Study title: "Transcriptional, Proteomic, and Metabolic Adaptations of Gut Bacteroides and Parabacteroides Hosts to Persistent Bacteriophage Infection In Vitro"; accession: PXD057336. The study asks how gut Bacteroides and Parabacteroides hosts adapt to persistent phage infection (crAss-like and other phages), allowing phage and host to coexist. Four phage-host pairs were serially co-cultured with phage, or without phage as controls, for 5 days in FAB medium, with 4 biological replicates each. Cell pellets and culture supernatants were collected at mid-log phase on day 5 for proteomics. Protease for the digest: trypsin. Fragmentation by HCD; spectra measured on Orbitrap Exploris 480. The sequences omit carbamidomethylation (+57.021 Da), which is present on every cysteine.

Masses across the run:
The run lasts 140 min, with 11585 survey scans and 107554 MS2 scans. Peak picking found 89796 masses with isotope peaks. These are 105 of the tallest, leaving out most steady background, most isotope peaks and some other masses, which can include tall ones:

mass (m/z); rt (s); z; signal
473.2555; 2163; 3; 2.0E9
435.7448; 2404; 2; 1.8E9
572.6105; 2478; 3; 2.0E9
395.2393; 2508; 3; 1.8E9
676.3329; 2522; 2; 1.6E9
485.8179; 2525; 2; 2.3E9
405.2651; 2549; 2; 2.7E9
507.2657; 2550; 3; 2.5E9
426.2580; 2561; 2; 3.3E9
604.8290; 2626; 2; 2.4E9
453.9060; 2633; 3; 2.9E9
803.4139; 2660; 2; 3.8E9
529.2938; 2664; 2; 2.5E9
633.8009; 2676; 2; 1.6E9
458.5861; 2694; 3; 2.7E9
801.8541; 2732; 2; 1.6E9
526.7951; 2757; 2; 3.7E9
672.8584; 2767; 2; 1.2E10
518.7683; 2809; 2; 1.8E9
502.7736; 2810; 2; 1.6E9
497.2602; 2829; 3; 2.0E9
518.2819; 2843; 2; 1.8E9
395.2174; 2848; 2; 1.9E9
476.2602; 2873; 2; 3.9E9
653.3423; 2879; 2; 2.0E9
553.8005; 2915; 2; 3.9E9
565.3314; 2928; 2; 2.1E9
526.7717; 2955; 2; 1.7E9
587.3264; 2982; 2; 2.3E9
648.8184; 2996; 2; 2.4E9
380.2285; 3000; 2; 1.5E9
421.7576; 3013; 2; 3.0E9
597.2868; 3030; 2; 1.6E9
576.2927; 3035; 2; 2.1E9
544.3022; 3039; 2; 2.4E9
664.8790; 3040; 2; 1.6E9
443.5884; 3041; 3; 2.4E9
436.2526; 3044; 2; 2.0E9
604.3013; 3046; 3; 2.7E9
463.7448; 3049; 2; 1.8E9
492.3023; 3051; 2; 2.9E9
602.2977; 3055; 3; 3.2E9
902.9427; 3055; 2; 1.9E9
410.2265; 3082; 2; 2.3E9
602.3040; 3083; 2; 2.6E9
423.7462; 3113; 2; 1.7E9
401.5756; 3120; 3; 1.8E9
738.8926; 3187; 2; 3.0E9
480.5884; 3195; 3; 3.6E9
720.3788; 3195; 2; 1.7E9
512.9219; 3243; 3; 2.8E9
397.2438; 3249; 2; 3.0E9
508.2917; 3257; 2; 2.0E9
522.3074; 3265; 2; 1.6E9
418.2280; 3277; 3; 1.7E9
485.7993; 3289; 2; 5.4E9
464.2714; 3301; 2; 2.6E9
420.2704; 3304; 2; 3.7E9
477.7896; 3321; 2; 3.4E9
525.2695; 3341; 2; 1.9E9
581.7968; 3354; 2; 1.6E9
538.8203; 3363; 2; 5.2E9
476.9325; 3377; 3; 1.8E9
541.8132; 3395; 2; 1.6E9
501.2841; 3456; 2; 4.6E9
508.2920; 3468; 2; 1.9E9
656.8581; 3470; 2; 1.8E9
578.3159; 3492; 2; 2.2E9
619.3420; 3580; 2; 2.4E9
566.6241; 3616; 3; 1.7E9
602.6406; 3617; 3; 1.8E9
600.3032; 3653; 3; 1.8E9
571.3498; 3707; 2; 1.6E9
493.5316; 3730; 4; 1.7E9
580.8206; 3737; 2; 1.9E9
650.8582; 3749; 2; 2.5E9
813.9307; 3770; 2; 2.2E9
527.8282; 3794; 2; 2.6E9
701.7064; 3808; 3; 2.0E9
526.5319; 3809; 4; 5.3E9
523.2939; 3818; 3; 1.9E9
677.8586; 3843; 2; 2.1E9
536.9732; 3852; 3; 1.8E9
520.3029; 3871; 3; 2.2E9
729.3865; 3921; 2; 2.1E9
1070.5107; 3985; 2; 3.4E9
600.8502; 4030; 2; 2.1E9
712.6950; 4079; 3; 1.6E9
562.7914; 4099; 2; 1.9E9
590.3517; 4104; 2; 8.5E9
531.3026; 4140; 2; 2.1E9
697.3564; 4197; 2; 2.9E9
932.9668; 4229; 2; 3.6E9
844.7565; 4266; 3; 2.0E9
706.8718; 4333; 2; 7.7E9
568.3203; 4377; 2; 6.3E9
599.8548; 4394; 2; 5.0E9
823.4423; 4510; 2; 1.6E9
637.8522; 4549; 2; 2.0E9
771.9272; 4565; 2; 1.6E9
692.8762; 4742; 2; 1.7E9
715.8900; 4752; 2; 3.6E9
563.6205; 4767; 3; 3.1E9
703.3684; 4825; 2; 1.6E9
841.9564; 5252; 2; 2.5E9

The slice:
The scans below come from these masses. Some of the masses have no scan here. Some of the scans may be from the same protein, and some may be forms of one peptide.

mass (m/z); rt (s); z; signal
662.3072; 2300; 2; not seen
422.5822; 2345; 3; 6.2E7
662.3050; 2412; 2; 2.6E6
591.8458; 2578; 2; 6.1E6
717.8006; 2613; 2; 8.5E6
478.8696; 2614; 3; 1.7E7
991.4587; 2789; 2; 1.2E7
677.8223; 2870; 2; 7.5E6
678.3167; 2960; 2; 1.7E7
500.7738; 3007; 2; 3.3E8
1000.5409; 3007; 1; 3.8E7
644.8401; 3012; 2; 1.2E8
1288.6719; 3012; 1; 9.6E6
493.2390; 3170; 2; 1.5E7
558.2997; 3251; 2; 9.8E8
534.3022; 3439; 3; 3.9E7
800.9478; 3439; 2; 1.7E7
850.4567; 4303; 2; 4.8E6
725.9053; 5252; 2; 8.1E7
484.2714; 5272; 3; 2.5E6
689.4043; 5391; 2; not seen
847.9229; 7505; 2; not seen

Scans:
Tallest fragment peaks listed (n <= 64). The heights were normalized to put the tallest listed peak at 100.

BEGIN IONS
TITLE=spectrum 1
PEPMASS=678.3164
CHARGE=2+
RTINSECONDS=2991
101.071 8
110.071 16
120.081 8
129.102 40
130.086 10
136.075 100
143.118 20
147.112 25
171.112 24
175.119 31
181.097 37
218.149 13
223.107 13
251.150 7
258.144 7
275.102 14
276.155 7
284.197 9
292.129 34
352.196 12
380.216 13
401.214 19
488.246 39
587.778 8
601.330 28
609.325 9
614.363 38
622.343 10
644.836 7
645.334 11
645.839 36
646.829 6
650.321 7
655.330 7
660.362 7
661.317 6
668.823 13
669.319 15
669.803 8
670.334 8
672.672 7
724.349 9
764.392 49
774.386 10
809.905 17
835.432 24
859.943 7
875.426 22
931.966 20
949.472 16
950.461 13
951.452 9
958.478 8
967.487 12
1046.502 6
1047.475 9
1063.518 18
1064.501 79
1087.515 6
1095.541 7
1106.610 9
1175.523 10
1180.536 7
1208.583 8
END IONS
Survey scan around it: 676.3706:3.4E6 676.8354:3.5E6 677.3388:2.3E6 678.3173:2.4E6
Proposed sequence: YQN(deam)NAYLSPER (confidence 65%); YQNN(deam)AYLSPER (confidence 35%)
Identified fragments, taking the likeliest candidate:
175.119 → y1
401.214 → y3
488.246 → y4
601.330 → y5
764.392 → y6
835.432 → y7
949.472 → y8
1064.501 → y9
292.129 → b2
1047.475 → y9-NH3
1175.523 → y10-NH3
587.778 → y10-H2O++
275.102 → b2-NH3
669.803 → prec-NH3++
101.071 → imm(Q)
136.075 → imm(Y)

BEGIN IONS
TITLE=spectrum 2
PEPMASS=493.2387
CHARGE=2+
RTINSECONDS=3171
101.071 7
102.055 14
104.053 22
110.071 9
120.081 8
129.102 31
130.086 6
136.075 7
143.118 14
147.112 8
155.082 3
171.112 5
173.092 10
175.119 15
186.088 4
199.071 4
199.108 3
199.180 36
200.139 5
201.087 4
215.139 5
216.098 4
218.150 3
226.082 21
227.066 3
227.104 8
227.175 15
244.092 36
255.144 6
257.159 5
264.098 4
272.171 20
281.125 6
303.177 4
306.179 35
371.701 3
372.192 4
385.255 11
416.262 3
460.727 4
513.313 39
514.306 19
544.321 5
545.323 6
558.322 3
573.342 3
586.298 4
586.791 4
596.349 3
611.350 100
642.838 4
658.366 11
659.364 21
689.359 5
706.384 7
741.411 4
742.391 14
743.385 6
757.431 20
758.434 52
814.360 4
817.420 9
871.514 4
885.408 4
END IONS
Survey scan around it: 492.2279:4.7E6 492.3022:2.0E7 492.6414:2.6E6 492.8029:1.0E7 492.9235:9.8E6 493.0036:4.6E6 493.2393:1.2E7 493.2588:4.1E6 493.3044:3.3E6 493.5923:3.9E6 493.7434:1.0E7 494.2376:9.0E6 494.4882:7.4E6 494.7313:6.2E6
Proposed sequence: ENMPEIPR (confidence 90%)
Identified fragments:
175.119 → y1
272.171 → y2
385.255 → y3
611.350 → y5
306.179 → y5++
742.391 → y6
371.701 → y6++
244.092 → b2
255.144 → y2-NH3
226.082 → b2-H2O
227.066 → b2-NH3
102.055 → a1
216.098 → a2
199.108 → internal PE-CO
227.104 → internal PE
104.053 → imm(M)
Likely interfering peptide: KIGFEGGQM(ox)PLQR (3+, m/z 492.92): y2 303.177, y3 416.262, y4 513.313, b7 689.359, b8 817.420

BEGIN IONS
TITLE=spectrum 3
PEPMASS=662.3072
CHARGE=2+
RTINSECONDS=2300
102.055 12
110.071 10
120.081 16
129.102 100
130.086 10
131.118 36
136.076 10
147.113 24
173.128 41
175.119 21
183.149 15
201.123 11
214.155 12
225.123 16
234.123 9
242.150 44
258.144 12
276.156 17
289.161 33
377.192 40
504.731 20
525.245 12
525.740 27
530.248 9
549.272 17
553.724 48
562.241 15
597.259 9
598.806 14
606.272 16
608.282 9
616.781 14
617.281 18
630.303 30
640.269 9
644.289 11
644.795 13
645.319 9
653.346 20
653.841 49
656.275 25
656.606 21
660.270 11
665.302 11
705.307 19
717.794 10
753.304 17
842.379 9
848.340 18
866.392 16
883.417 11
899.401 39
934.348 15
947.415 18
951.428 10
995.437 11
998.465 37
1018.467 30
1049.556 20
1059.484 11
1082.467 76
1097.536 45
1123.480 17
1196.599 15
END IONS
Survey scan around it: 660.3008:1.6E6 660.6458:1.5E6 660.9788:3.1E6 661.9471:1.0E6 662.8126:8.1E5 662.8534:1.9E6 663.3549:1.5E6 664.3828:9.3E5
Proposed sequence: LQSELM(ox)SENEK (confidence 99%)
Identified fragments:
147.113 → y1
276.156 → y2
606.272 → y5
753.304 → y6
866.392 → y7
995.437 → y8
1082.467 → y9
242.150 → b2
129.102 → y1-H2O
130.086 → y1-NH3
258.144 → y2-H2O
1018.467 → y9-CH4SO
597.259 → y10-NH3++
225.123 → b2-NH3
214.155 → a2
102.055 → imm(E)
Likely interfering peptide: KVVVGHWQDEK (2+, m/z 662.85): y6 842.379, y7 899.401, y8 998.465, b9 1049.556, y9 1097.536, y10 1196.599

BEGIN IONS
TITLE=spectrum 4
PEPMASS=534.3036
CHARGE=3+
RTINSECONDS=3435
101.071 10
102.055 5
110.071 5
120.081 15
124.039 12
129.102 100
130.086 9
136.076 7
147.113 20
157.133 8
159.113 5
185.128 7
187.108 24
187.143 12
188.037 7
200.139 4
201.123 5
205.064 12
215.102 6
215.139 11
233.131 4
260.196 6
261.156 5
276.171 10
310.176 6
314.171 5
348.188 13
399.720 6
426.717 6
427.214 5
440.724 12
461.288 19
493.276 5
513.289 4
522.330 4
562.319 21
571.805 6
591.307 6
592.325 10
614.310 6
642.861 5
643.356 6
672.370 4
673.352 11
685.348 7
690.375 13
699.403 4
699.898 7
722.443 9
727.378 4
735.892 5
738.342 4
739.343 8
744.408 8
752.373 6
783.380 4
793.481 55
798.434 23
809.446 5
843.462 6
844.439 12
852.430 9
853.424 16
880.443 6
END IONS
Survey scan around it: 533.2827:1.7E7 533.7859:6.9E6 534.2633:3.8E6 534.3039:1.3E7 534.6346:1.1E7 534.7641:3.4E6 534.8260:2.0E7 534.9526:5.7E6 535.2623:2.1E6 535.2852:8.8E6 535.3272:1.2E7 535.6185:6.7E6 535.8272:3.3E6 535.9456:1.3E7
Proposed sequence: IAKLEQDLQTLSNK (confidence 99%)
Identified fragments:
147.113 → y1
261.156 → y2
348.188 → y3
562.319 → y5
690.375 → y6
744.408 → y13++
185.128 → b2
798.434 → b7
399.720 → b7++
129.102 → y1-H2O
130.086 → y1-NH3
672.370 → y6-H2O
673.352 → y6-NH3
735.892 → y13-NH3++
157.133 → a2
101.071 → imm(Q)
102.055 → imm(E)

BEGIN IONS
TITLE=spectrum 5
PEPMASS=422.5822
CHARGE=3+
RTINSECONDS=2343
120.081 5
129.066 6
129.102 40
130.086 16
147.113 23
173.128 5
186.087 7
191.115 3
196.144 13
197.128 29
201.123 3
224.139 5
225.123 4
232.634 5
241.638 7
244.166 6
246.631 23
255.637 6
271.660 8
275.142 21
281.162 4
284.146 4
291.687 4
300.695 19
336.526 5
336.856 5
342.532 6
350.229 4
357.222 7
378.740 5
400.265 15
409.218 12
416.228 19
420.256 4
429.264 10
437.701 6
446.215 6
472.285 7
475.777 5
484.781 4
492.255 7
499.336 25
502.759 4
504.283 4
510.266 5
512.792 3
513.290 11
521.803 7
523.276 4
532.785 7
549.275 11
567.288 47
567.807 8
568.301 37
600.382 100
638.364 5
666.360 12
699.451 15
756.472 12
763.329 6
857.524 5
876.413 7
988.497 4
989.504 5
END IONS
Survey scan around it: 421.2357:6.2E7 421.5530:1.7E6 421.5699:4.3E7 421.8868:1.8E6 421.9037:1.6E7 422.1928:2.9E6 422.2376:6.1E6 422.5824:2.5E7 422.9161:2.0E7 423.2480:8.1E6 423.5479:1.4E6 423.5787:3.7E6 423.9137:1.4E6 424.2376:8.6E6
Proposed sequence: LKDKTLGEHPK (confidence 90%)
Identified fragments:
147.113 → y1
244.166 → y2
191.115 → y3++
510.266 → y4
255.637 → y4++
567.288 → y5
284.146 → y5++
699.451 → b6
350.229 → b6++
756.472 → b7
378.740 → b7++
129.102 → y1-H2O
130.086 → y1-NH3
492.255 → y4-H2O
246.631 → y4-H2O++
549.275 → y5-H2O
275.142 → y5-H2O++
567.807 → y10-H2O++
568.301 → y10-NH3++

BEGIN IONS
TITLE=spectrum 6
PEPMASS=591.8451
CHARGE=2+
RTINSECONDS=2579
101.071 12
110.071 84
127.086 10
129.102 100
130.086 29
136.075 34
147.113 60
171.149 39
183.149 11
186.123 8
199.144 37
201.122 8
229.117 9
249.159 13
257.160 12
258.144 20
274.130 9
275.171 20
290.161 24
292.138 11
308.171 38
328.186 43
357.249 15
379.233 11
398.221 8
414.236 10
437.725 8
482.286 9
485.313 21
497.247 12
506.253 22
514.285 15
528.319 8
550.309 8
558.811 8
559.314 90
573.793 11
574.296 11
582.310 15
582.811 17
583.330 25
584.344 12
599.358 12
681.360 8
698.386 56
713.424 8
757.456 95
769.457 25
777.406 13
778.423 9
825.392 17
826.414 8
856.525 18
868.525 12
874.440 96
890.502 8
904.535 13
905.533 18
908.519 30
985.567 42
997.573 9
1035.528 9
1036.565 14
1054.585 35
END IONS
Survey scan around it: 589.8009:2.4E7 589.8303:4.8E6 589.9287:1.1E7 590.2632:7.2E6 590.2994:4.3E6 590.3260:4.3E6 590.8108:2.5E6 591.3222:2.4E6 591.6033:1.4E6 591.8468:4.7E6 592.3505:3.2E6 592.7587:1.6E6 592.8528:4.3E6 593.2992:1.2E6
Proposed sequence: KGEVAVNPLQK (confidence 99%)
Identified fragments:
147.113 → y1
275.171 → y2
485.313 → y4
599.358 → y5
769.457 → y7
868.525 → y8
997.573 → y9
1054.585 → y10
186.123 → b2
414.236 → b4
584.344 → b6
698.386 → b7
398.221 → b8++
908.519 → b9
1036.565 → b10
129.102 → y1-H2O
130.086 → y1-NH3
257.160 → y2-H2O
258.144 → y2-NH3
681.360 → b7-NH3
778.423 → b8-NH3
890.502 → b9-H2O
583.330 → prec-NH3++
101.071 → imm(Q)
Likely interfering peptide: VVEVPASNLKK (2+, m/z 592.36): b2 199.144, b3 328.186, y7 757.456, y8 856.525, y9 985.567

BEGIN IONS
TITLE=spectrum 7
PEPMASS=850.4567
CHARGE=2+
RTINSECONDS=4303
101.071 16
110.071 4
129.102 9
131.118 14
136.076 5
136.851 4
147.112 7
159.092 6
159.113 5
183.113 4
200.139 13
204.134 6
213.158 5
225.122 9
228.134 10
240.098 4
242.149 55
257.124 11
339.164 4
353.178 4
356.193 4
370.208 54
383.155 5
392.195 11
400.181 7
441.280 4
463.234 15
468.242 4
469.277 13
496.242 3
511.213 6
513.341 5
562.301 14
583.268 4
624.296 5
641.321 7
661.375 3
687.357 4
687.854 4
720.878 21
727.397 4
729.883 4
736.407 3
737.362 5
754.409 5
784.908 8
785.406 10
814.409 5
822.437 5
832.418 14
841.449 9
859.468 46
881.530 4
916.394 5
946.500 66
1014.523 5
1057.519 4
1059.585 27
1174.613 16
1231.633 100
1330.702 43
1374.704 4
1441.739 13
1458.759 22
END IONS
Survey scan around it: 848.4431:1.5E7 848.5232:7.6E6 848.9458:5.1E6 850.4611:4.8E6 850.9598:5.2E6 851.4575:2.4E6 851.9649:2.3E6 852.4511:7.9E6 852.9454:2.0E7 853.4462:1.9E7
Proposed sequence: IQQVGDISPTVVAGGMK (confidence 99%)
Identified fragments:
147.112 → y1
392.195 → y4
463.234 → y5
562.301 → y6
661.375 → y7
859.468 → y9
946.500 → y10
1059.585 → y11
1174.613 → y12
1231.633 → y13
1330.702 → y14
1458.759 → y15
729.883 → y15++
242.149 → b2
370.208 → b3
469.277 → b4
641.321 → b6
754.409 → b7
129.102 → y1-H2O
1441.739 → y15-NH3
720.878 → y15-H2O++
784.908 → y16-H2O++
785.406 → y16-NH3++
225.122 → b2-NH3
353.178 → b3-NH3
624.296 → b6-NH3
441.280 → a4
200.139 → internal QV-CO
228.134 → internal QV
257.124 → internal QQ
356.193 → internal QQV
400.181 → internal QVGD
101.071 → imm(Q)

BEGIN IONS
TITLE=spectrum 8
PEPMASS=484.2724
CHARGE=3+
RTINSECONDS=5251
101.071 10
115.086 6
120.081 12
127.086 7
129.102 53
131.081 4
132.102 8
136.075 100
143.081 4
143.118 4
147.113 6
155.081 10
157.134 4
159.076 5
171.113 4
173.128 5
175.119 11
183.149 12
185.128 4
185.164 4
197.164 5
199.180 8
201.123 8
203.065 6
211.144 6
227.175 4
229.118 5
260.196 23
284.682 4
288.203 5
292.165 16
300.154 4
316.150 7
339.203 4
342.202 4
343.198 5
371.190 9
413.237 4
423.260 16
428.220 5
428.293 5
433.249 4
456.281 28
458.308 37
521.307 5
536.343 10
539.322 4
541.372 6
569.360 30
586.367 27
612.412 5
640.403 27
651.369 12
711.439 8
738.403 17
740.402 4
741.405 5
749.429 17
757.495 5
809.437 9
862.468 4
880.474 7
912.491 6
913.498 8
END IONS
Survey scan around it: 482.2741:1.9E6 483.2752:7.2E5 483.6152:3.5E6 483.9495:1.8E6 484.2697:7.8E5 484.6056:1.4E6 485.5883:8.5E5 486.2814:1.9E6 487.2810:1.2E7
Proposed sequence: GPIASIYYQGLLR (confidence 99%)
Identified fragments:
175.119 → y1
288.203 → y2
458.308 → y4
586.367 → y5
749.429 → y6
912.491 → y7
155.081 → b2
339.203 → b4
539.322 → b6
521.307 → b6-H2O
127.086 → a2
101.071 → imm(Q)
136.075 → imm(Y)
Likely interfering peptide: KVDLLAASDLYKL (3+, m/z 483.62): y1 132.102, y2 260.196, b3 343.198, y3 423.260, b4 456.281, y4 536.343, b6 640.403, y5 651.369, b7 711.439, y6 738.403, y7 809.437, y8 880.474, b9 913.498

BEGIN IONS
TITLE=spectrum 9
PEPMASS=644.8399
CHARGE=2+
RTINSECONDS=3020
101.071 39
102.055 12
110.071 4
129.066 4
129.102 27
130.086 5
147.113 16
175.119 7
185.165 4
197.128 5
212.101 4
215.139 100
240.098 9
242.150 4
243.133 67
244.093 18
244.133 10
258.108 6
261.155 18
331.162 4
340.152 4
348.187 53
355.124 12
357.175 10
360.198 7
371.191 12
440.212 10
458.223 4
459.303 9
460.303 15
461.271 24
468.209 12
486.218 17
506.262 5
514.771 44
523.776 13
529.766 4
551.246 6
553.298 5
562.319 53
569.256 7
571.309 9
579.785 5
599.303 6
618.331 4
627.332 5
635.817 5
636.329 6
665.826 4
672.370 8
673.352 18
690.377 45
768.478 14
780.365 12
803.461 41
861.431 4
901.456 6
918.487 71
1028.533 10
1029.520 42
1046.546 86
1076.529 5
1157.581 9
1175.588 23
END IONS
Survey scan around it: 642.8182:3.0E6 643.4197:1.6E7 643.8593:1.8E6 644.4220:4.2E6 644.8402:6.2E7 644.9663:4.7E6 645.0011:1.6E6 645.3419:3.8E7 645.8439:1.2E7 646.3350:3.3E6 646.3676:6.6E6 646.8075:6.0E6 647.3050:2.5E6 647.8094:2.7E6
Compared with scan 4, this peptide measures about 312.22 Da lighter. Shared peaks include that scan's y1, y2, y3, y5 and y6. Moved by the same mass: scan 4's b7 to 486.218 (b4 here).
Proposed sequence: LEQDLQTLSNK (confidence 99%)
Identified fragments:
147.113 → y1
261.155 → y2
348.187 → y3
461.271 → y4
562.319 → y5
690.377 → y6
803.461 → y7
918.487 → y8
1046.546 → y9
523.776 → y9++
1175.588 → y10
243.133 → b2
371.191 → b3
486.218 → b4
599.303 → b5
1028.533 → b9
129.102 → y1-H2O
130.086 → y1-NH3
331.162 → y3-NH3
672.370 → y6-H2O
673.352 → y6-NH3
901.456 → y8-NH3
1029.520 → y9-NH3
514.771 → y9-H2O++
1157.581 → y10-H2O
579.785 → y10-NH3++
468.209 → b4-H2O
215.139 → a2
458.223 → a4
571.309 → a5
636.329 → prec-NH3++
240.098 → internal EQ-H2O
242.150 → internal LQ
244.093 → internal QD
258.108 → internal EQ
357.175 → internal QDL
101.071 → imm(Q)
102.055 → imm(E)

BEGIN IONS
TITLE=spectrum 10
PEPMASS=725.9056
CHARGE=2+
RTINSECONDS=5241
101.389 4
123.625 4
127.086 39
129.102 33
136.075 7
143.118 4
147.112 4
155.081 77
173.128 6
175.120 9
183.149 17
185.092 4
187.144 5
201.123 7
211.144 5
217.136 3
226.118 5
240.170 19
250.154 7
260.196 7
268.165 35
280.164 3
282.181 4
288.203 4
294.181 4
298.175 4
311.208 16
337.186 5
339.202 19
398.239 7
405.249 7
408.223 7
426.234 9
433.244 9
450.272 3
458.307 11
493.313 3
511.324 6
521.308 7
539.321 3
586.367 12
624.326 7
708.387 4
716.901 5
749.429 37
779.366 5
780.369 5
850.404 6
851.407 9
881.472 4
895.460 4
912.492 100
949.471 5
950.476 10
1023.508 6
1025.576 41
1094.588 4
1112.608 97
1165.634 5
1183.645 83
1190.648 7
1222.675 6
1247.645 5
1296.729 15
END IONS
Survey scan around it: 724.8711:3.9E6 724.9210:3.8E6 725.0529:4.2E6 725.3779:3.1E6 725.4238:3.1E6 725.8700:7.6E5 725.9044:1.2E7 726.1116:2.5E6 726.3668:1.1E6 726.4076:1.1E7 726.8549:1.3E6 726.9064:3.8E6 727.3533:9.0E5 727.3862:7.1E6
The same neutral mass as scan 8, in a different charge state and at about the same time. Recurring here: scan 8's b4, b6, y1, y2, y4, y5, y6 and y7.
Proposed sequence: GPIASIYYQGLLR (confidence 99%)
Identified fragments:
175.120 → y1
288.203 → y2
458.307 → y4
586.367 → y5
749.429 → y6
912.492 → y7
1025.576 → y8
1112.608 → y9
1183.645 → y10
1296.729 → y11
155.081 → b2
268.165 → b3
339.202 → b4
426.234 → b5
539.321 → b6
895.460 → y7-NH3
1094.588 → y9-H2O
1165.634 → y10-H2O
250.154 → b3-H2O
408.223 → b5-H2O
521.308 → b6-H2O
127.086 → a2
240.170 → a3
311.208 → a4
398.239 → a5
511.324 → a6
716.901 → prec-H2O++
173.128 → internal SI-CO
183.149 → internal PI-CO
201.123 → internal SI
211.144 → internal PI
282.181 → internal PIA
136.075 → imm(Y)

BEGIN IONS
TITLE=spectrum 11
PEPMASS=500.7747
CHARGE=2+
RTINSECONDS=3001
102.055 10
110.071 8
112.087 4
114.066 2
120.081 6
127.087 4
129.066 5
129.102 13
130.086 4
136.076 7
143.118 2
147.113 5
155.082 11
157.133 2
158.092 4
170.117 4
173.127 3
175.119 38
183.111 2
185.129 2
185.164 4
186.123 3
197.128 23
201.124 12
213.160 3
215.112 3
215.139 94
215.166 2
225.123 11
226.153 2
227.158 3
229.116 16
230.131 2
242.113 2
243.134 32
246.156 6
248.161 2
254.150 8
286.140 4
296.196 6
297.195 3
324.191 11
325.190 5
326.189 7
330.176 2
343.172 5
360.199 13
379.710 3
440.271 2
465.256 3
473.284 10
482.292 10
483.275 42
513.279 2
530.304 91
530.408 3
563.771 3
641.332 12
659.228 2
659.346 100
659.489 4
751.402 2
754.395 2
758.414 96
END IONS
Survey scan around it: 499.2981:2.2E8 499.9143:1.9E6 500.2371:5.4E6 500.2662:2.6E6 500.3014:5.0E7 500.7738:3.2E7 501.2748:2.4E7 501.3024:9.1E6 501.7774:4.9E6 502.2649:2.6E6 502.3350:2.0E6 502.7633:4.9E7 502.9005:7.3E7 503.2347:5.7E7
Proposed sequence: EIVEGLNAR (confidence 99%)
Identified fragments:
175.119 → y1
246.156 → y2
360.199 → y3
473.284 → y4
530.304 → y5
659.346 → y6
330.176 → y6++
758.414 → y7
379.710 → y7++
243.134 → b2
158.092 → y1-NH3
343.172 → y3-NH3
513.279 → y5-NH3
641.332 → y6-H2O
225.123 → b2-H2O
324.191 → b3-H2O
102.055 → a1
215.139 → a2
185.164 → internal IV-CO
201.124 → internal VE-CO
213.160 → internal IV
229.116 → internal VE
286.140 → internal VEG
112.087 → imm(R-NH3)

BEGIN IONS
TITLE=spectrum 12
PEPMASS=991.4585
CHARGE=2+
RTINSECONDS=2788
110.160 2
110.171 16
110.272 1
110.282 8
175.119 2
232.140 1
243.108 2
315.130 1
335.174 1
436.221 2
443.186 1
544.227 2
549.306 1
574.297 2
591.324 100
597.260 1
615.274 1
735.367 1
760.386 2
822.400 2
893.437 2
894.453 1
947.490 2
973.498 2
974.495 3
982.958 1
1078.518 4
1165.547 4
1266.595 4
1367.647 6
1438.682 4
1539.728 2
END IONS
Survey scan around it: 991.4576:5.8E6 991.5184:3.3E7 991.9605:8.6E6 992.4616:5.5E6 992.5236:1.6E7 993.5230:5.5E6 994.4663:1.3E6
Proposed sequence: AENQTATTSGQASGELTGMK (confidence 99%)
Identified fragments:
335.174 → y3
436.221 → y4
549.306 → y5
735.367 → y7
822.400 → y8
893.437 → y9
1078.518 → y11
1165.547 → y12
1266.595 → y13
1367.647 → y14
1438.682 → y15
1539.728 → y16
315.130 → b3
443.186 → b4
615.274 → b6
597.260 → b6-H2O

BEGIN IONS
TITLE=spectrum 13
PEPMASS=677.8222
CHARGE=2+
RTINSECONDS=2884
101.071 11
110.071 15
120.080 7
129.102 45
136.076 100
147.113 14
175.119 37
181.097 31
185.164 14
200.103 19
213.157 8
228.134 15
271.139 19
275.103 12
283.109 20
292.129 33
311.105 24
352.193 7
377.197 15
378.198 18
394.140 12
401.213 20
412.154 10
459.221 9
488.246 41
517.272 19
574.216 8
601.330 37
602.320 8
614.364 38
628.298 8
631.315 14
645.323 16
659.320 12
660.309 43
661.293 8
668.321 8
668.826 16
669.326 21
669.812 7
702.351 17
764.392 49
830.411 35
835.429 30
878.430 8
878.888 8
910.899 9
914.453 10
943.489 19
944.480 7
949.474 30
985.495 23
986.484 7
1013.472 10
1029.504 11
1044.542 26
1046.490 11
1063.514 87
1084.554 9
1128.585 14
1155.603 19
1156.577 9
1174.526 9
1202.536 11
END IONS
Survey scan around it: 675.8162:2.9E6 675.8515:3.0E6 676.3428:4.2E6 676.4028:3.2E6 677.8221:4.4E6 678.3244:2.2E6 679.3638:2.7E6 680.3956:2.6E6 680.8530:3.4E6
Proposed sequence: YQNNAYLSPER (confidence 99%)
Identified fragments:
175.119 → y1
401.213 → y3
488.246 → y4
601.330 → y5
764.392 → y6
835.429 → y7
949.474 → y8
1063.514 → y9
292.129 → b2
1046.490 → y9-NH3
275.103 → b2-NH3
101.071 → imm(Q)
136.076 → imm(Y)

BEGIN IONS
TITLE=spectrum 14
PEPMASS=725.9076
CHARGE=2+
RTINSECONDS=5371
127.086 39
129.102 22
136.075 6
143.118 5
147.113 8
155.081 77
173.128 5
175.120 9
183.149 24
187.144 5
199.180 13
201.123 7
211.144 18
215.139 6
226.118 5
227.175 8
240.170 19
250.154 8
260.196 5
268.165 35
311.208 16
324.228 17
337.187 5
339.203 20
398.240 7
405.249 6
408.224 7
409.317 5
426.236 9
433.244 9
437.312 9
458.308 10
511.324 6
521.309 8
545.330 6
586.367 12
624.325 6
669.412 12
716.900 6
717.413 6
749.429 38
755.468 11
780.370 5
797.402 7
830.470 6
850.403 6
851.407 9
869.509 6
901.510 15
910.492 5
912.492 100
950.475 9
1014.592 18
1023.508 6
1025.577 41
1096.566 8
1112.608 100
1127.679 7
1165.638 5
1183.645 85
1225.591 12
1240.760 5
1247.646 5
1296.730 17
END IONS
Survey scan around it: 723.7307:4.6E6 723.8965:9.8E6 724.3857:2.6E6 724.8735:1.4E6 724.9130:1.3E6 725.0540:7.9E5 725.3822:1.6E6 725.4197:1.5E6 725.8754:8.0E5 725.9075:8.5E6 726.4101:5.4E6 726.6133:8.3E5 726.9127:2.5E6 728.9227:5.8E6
The same precursor as scan 10, but 2 min later. Shared peaks include scan 10's y4, y5, y6, y7, y8, y9, y10 and y11.
Proposed sequence: GPIASIYYQGLLR (confidence 99%)
Identified fragments:
175.120 → y1
458.308 → y4
586.367 → y5
749.429 → y6
912.492 → y7
1025.577 → y8
1112.608 → y9
1183.645 → y10
1296.730 → y11
155.081 → b2
268.165 → b3
339.203 → b4
426.236 → b5
1165.638 → y10-H2O
250.154 → b3-H2O
408.224 → b5-H2O
521.309 → b6-H2O
127.086 → a2
240.170 → a3
311.208 → a4
398.240 → a5
716.900 → prec-H2O++
173.128 → internal SI-CO
183.149 → internal PI-CO
199.180 → internal LL-CO
201.123 → internal SI
211.144 → internal PI
227.175 → internal LL
136.075 → imm(Y)

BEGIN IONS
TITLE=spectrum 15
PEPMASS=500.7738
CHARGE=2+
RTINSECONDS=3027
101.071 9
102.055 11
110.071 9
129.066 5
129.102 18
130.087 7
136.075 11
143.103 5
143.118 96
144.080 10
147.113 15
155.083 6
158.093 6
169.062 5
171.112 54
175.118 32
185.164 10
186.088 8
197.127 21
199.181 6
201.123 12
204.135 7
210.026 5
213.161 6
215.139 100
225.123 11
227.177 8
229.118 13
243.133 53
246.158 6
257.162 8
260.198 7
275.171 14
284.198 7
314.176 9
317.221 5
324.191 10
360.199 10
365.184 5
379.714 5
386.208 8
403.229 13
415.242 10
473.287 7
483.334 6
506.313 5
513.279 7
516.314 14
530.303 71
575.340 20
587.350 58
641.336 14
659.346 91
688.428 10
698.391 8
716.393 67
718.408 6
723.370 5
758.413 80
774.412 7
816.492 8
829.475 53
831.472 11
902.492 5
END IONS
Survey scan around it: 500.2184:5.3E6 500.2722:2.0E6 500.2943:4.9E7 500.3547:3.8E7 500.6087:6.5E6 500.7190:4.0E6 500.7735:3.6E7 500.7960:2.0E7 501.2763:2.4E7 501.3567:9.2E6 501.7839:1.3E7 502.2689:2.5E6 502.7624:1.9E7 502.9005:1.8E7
Same precursor as scan 11 and at about the same time. Recurring here: scan 11's y1, y2, y3, y4, y5, y6, y7 and y7++.
Proposed sequence: EIVEGLNAR (confidence 99%)
Identified fragments:
175.118 → y1
246.158 → y2
360.199 → y3
473.287 → y4
530.303 → y5
659.346 → y6
758.413 → y7
379.714 → y7++
243.133 → b2
158.093 → y1-NH3
513.279 → y5-NH3
641.336 → y6-H2O
225.123 → b2-H2O
324.191 → b3-H2O
102.055 → a1
215.139 → a2
185.164 → internal IV-CO
186.088 → internal NA
201.123 → internal VE-CO
213.161 → internal IV
229.118 → internal VE
Likely interfering peptide: AVIEAIQAGK (2+, m/z 500.29): y1 147.113, b2 171.112, y2 204.135, y3 275.171, b3 284.198, y4 403.229, y5 516.314, y6 587.350, y7 716.393, y8 829.475

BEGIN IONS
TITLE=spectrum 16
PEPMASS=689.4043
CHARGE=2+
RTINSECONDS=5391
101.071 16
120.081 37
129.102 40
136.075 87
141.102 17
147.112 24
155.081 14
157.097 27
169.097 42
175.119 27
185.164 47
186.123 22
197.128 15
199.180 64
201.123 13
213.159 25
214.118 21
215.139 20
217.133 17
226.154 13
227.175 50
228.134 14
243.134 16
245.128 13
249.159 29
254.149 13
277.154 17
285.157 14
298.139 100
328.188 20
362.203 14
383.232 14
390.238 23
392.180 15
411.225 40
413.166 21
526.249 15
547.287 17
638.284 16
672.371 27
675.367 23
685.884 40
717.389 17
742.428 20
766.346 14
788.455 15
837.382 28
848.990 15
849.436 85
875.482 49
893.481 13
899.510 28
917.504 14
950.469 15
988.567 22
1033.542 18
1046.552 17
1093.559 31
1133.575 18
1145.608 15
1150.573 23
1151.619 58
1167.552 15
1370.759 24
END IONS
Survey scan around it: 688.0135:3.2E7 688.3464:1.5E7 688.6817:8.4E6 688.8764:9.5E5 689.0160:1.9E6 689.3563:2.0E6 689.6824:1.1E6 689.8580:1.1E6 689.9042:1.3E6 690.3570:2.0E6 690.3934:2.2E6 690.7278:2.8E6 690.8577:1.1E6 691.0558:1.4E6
Proposed sequence: IIYLSLAEINTK (confidence 99%)
Identified fragments:
147.112 → y1
362.203 → y3
675.367 → y6
788.455 → y7
875.482 → y8
988.567 → y9
1151.619 → y10
227.175 → b2
390.238 → b3
129.102 → y1-H2O
199.180 → a2
136.075 → imm(Y)
Likely interfering peptide: VGAGPFPTELFDK (2+, m/z 689.35): b2 157.097, b3 228.134, b4 285.157, y7 849.436, y9 1093.559, y10 1150.573

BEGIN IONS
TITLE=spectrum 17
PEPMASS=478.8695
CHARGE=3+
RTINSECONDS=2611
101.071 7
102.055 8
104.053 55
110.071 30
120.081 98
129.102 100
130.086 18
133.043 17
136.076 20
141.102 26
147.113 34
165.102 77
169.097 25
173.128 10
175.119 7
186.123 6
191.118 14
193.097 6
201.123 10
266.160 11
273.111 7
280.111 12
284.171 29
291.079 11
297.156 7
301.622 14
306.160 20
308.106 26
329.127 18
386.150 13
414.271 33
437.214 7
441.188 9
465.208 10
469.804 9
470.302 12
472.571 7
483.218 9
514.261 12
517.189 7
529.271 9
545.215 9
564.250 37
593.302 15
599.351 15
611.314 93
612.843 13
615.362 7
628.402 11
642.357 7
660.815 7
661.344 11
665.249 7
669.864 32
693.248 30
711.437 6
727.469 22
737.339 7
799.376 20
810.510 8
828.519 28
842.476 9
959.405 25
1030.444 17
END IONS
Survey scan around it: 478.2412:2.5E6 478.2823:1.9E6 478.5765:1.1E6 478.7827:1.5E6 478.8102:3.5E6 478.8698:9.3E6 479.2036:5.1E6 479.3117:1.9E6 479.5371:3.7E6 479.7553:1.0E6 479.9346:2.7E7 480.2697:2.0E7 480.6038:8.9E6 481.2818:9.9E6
Proposed sequence: FCPACGMPTEHK (confidence 99%)
Identified fragments:
147.113 → y1
284.171 → y2
514.261 → y4
611.314 → y5
306.160 → y5++
799.376 → y7
959.405 → y8
1030.444 → y9
564.250 → y10++
308.106 → b2
693.248 → b6
129.102 → y1-H2O
130.086 → y1-NH3
266.160 → y2-H2O
593.302 → y5-H2O
297.156 → y5-H2O++
280.111 → a2
665.249 → a6
141.102 → internal PA-CO
169.097 → internal PA
329.127 → internal CPA
386.150 → internal PACG
465.208 → internal PTEH
517.189 → internal PACGM
102.055 → imm(E)
104.053 → imm(M)
110.071 → imm(H)
120.081 → imm(F)
133.043 → imm(C(cam))
Likely interfering peptide: KTVTIPAVK (2+, m/z 478.81): y4 414.271, y6 628.402, b7 711.437, y7 727.469, b8 810.510, y8 828.519

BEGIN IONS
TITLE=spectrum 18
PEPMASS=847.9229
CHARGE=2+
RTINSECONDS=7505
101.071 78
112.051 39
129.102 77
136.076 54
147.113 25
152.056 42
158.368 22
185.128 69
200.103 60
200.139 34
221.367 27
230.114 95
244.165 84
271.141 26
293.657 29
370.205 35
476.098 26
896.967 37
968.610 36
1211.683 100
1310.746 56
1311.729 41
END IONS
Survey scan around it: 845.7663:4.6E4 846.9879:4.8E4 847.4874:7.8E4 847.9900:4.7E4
Proposed sequence: no peptide assigned

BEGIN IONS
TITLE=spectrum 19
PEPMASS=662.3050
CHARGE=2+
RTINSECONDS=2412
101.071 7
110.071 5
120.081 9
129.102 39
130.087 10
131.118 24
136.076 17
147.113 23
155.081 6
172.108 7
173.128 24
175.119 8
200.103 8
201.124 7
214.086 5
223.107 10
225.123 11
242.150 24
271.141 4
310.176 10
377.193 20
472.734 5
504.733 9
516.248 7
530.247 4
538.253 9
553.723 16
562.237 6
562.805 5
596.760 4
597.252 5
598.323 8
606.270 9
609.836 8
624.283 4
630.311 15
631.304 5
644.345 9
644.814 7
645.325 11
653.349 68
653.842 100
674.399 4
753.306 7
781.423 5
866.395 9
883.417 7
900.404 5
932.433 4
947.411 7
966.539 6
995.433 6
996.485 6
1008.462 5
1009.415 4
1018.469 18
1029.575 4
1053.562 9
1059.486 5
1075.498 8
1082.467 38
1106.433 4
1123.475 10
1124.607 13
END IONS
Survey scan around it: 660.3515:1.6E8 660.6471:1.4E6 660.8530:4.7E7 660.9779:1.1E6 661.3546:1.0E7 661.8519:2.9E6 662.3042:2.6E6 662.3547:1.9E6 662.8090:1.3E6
The same precursor as scan 3, but 2 min later. Recurring here: that scan's b2, y1, y5, y6, y7, y8 and y9.
Proposed sequence: LQSELM(ox)SENEK (confidence 99%)
Identified fragments:
147.113 → y1
606.270 → y5
753.306 → y6
866.395 → y7
995.433 → y8
1082.467 → y9
242.150 → b2
129.102 → y1-H2O
130.087 → y1-NH3
1018.469 → y9-CH4SO
596.760 → y10-H2O++
597.252 → y10-NH3++
225.123 → b2-NH3
630.311 → prec-CH4SO++
101.071 → imm(Q)

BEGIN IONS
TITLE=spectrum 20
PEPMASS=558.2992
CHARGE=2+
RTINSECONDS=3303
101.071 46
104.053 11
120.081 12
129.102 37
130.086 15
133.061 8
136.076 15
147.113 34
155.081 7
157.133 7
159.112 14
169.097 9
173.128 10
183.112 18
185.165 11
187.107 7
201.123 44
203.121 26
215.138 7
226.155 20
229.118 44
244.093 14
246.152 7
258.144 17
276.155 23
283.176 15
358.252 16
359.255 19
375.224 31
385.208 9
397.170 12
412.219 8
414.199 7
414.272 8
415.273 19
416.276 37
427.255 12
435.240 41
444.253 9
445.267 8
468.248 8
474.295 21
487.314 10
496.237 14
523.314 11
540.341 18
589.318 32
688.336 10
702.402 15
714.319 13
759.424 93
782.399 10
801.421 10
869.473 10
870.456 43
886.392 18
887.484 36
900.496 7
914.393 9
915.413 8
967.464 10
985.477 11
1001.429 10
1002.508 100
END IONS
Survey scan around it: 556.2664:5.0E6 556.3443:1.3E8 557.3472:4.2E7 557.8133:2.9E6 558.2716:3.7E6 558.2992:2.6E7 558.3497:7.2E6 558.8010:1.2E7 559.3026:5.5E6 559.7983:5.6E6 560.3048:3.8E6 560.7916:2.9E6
Proposed sequence: IDQGLDVVEK (confidence 75%); IDQGIDVVEK (confidence 25%)
Identified fragments, taking the likeliest candidate:
147.113 → y1
276.155 → y2
375.224 → y3
474.295 → y4
589.318 → y5
702.402 → y6
759.424 → y7
887.484 → y8
1002.508 → y9
229.118 → b2
414.199 → b4
129.102 → y1-H2O
130.086 → y1-NH3
258.144 → y2-H2O
869.473 → y8-H2O
870.456 → y8-NH3
435.240 → y8-H2O++
985.477 → y9-NH3
397.170 → b4-NH3
201.123 → a2
244.093 → internal DQ
385.208 → internal GLDV
427.255 → internal LDVV
101.071 → imm(Q)

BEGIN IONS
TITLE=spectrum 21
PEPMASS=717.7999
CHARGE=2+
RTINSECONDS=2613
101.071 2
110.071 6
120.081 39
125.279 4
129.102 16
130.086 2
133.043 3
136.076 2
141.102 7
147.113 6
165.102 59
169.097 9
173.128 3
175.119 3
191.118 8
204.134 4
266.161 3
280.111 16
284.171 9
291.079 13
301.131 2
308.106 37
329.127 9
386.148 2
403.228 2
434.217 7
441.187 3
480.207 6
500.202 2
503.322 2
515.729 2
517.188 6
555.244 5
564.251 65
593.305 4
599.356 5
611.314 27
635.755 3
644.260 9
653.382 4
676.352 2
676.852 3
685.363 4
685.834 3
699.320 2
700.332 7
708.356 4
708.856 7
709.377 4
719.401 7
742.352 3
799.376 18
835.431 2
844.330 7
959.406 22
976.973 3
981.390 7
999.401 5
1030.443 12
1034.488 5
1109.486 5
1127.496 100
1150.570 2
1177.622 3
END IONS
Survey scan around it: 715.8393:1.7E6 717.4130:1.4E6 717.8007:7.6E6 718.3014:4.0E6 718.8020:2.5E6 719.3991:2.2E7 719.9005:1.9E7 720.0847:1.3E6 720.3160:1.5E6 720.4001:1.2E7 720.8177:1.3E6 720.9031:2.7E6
Same neutral mass as scan 17, in a different charge state and at about the same time. Recurring here: scan 17's b2, y1, y2, y5, y7, y8, y9 and y10++.
Proposed sequence: FCPACGMPTEHK (confidence 99%)
Identified fragments:
147.113 → y1
284.171 → y2
611.314 → y5
742.352 → y6
799.376 → y7
959.406 → y8
480.207 → y8++
1030.443 → y9
515.729 → y9++
1127.496 → y10
564.251 → y10++
644.260 → y11++
308.106 → b2
129.102 → y1-H2O
130.086 → y1-NH3
266.161 → y2-H2O
593.305 → y5-H2O
1109.486 → y10-H2O
555.244 → y10-H2O++
280.111 → a2
141.102 → internal PA-CO
169.097 → internal PA
329.127 → internal CPA
386.148 → internal PACG
517.188 → internal PACGM
110.071 → imm(H)
120.081 → imm(F)
133.043 → imm(C(cam))

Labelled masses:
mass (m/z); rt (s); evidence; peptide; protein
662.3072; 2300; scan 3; LQSELM(ox)SENEK; OmpH family outer membrane protein (A0A3E4INR7)
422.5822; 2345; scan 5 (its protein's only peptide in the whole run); LKDKTLGEHPK; Alpha-glucosidase (A0A174TKC0) (rests on one peptide)
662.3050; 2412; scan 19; LQSELM(ox)SENEK; OmpH family outer membrane protein (A0A3E4INR7)
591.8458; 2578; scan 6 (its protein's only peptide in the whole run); KGEVAVNPLQK; Tyrosine recombinase XerC (A0A6N2RIJ8) (rests on one peptide)
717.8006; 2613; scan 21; FCPACGMPTEHK; NAD(+) diphosphatase (A0A139LQS2)
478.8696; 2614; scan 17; FCPACGMPTEHK; NAD(+) diphosphatase (A0A139LQS2)
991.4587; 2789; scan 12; AENQTATTSGQASGELTGMK; OmpH family outer membrane protein (A0A3E4INR7)
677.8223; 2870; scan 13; YQNNAYLSPER; OmpH family outer membrane protein (A0A3E4INR7)
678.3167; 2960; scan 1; YQN(deam)NAYLSPER (site uncertain); OmpH family outer membrane protein (A0A3E4INR7)
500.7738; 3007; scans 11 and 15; EIVEGLNAR; OmpH family outer membrane protein (A0A3E4INR7)
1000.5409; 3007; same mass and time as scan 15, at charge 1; EIVEGLNAR; OmpH family outer membrane protein (A0A3E4INR7)
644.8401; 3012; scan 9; LEQDLQTLSNK; OmpH family outer membrane protein (A0A3E4INR7)
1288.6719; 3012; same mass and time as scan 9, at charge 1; LEQDLQTLSNK; OmpH family outer membrane protein (A0A3E4INR7)
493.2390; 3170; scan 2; ENMPEIPR; NAD(+) diphosphatase (A0A139LQS2)
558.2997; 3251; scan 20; IDQGLDVVEK (I or L uncertain); MotA/TolQ/ExbB proton channel family protein (A0A415N1Z6)
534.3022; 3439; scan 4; IAKLEQDLQTLSNK; OmpH family outer membrane protein (A0A3E4INR7)
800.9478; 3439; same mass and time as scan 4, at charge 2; IAKLEQDLQTLSNK; OmpH family outer membrane protein (A0A3E4INR7)
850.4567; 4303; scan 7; IQQVGDISPTVVAGGMK; MotA/TolQ/ExbB proton channel family protein (A0A415N1Z6)
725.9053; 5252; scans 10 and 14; GPIASIYYQGLLR; MotA/TolQ/ExbB proton channel family protein (A0A415N1Z6)
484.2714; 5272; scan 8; GPIASIYYQGLLR; MotA/TolQ/ExbB proton channel family protein (A0A415N1Z6)
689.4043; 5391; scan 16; IIYLSLAEINTK; MotA/TolQ/ExbB proton channel family protein (A0A415N1Z6)
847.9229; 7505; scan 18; unknown; -

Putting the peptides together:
- Scans 1, 3, 4, 9, 11, 12, 13, 15 and 19: 6 peptides of OmpH family outer membrane protein (DWZ32_17935, A0A3E4INR7, Bacteroides intestinalis). These scans cover residues 27-46, 98-108, 116-140 and 186-194 of its 202 residues.
- Scans 2, 17 and 21: 2 peptides of NAD(+) diphosphatase (HMPREF2531_01196, A0A139LQS2, Bacteroides intestinalis). These scans cover residues 113-124 and 244-251 of its 267 residues.
- Scans 7, 8, 10, 14, 16 and 20: 4 peptides of MotA/TolQ/ExbB proton channel family protein (DWZ95_17955, A0A415N1Z6, Bacteroides intestinalis). These scans cover residues 91-102, 129-151 and 197-213 of its 267 residues.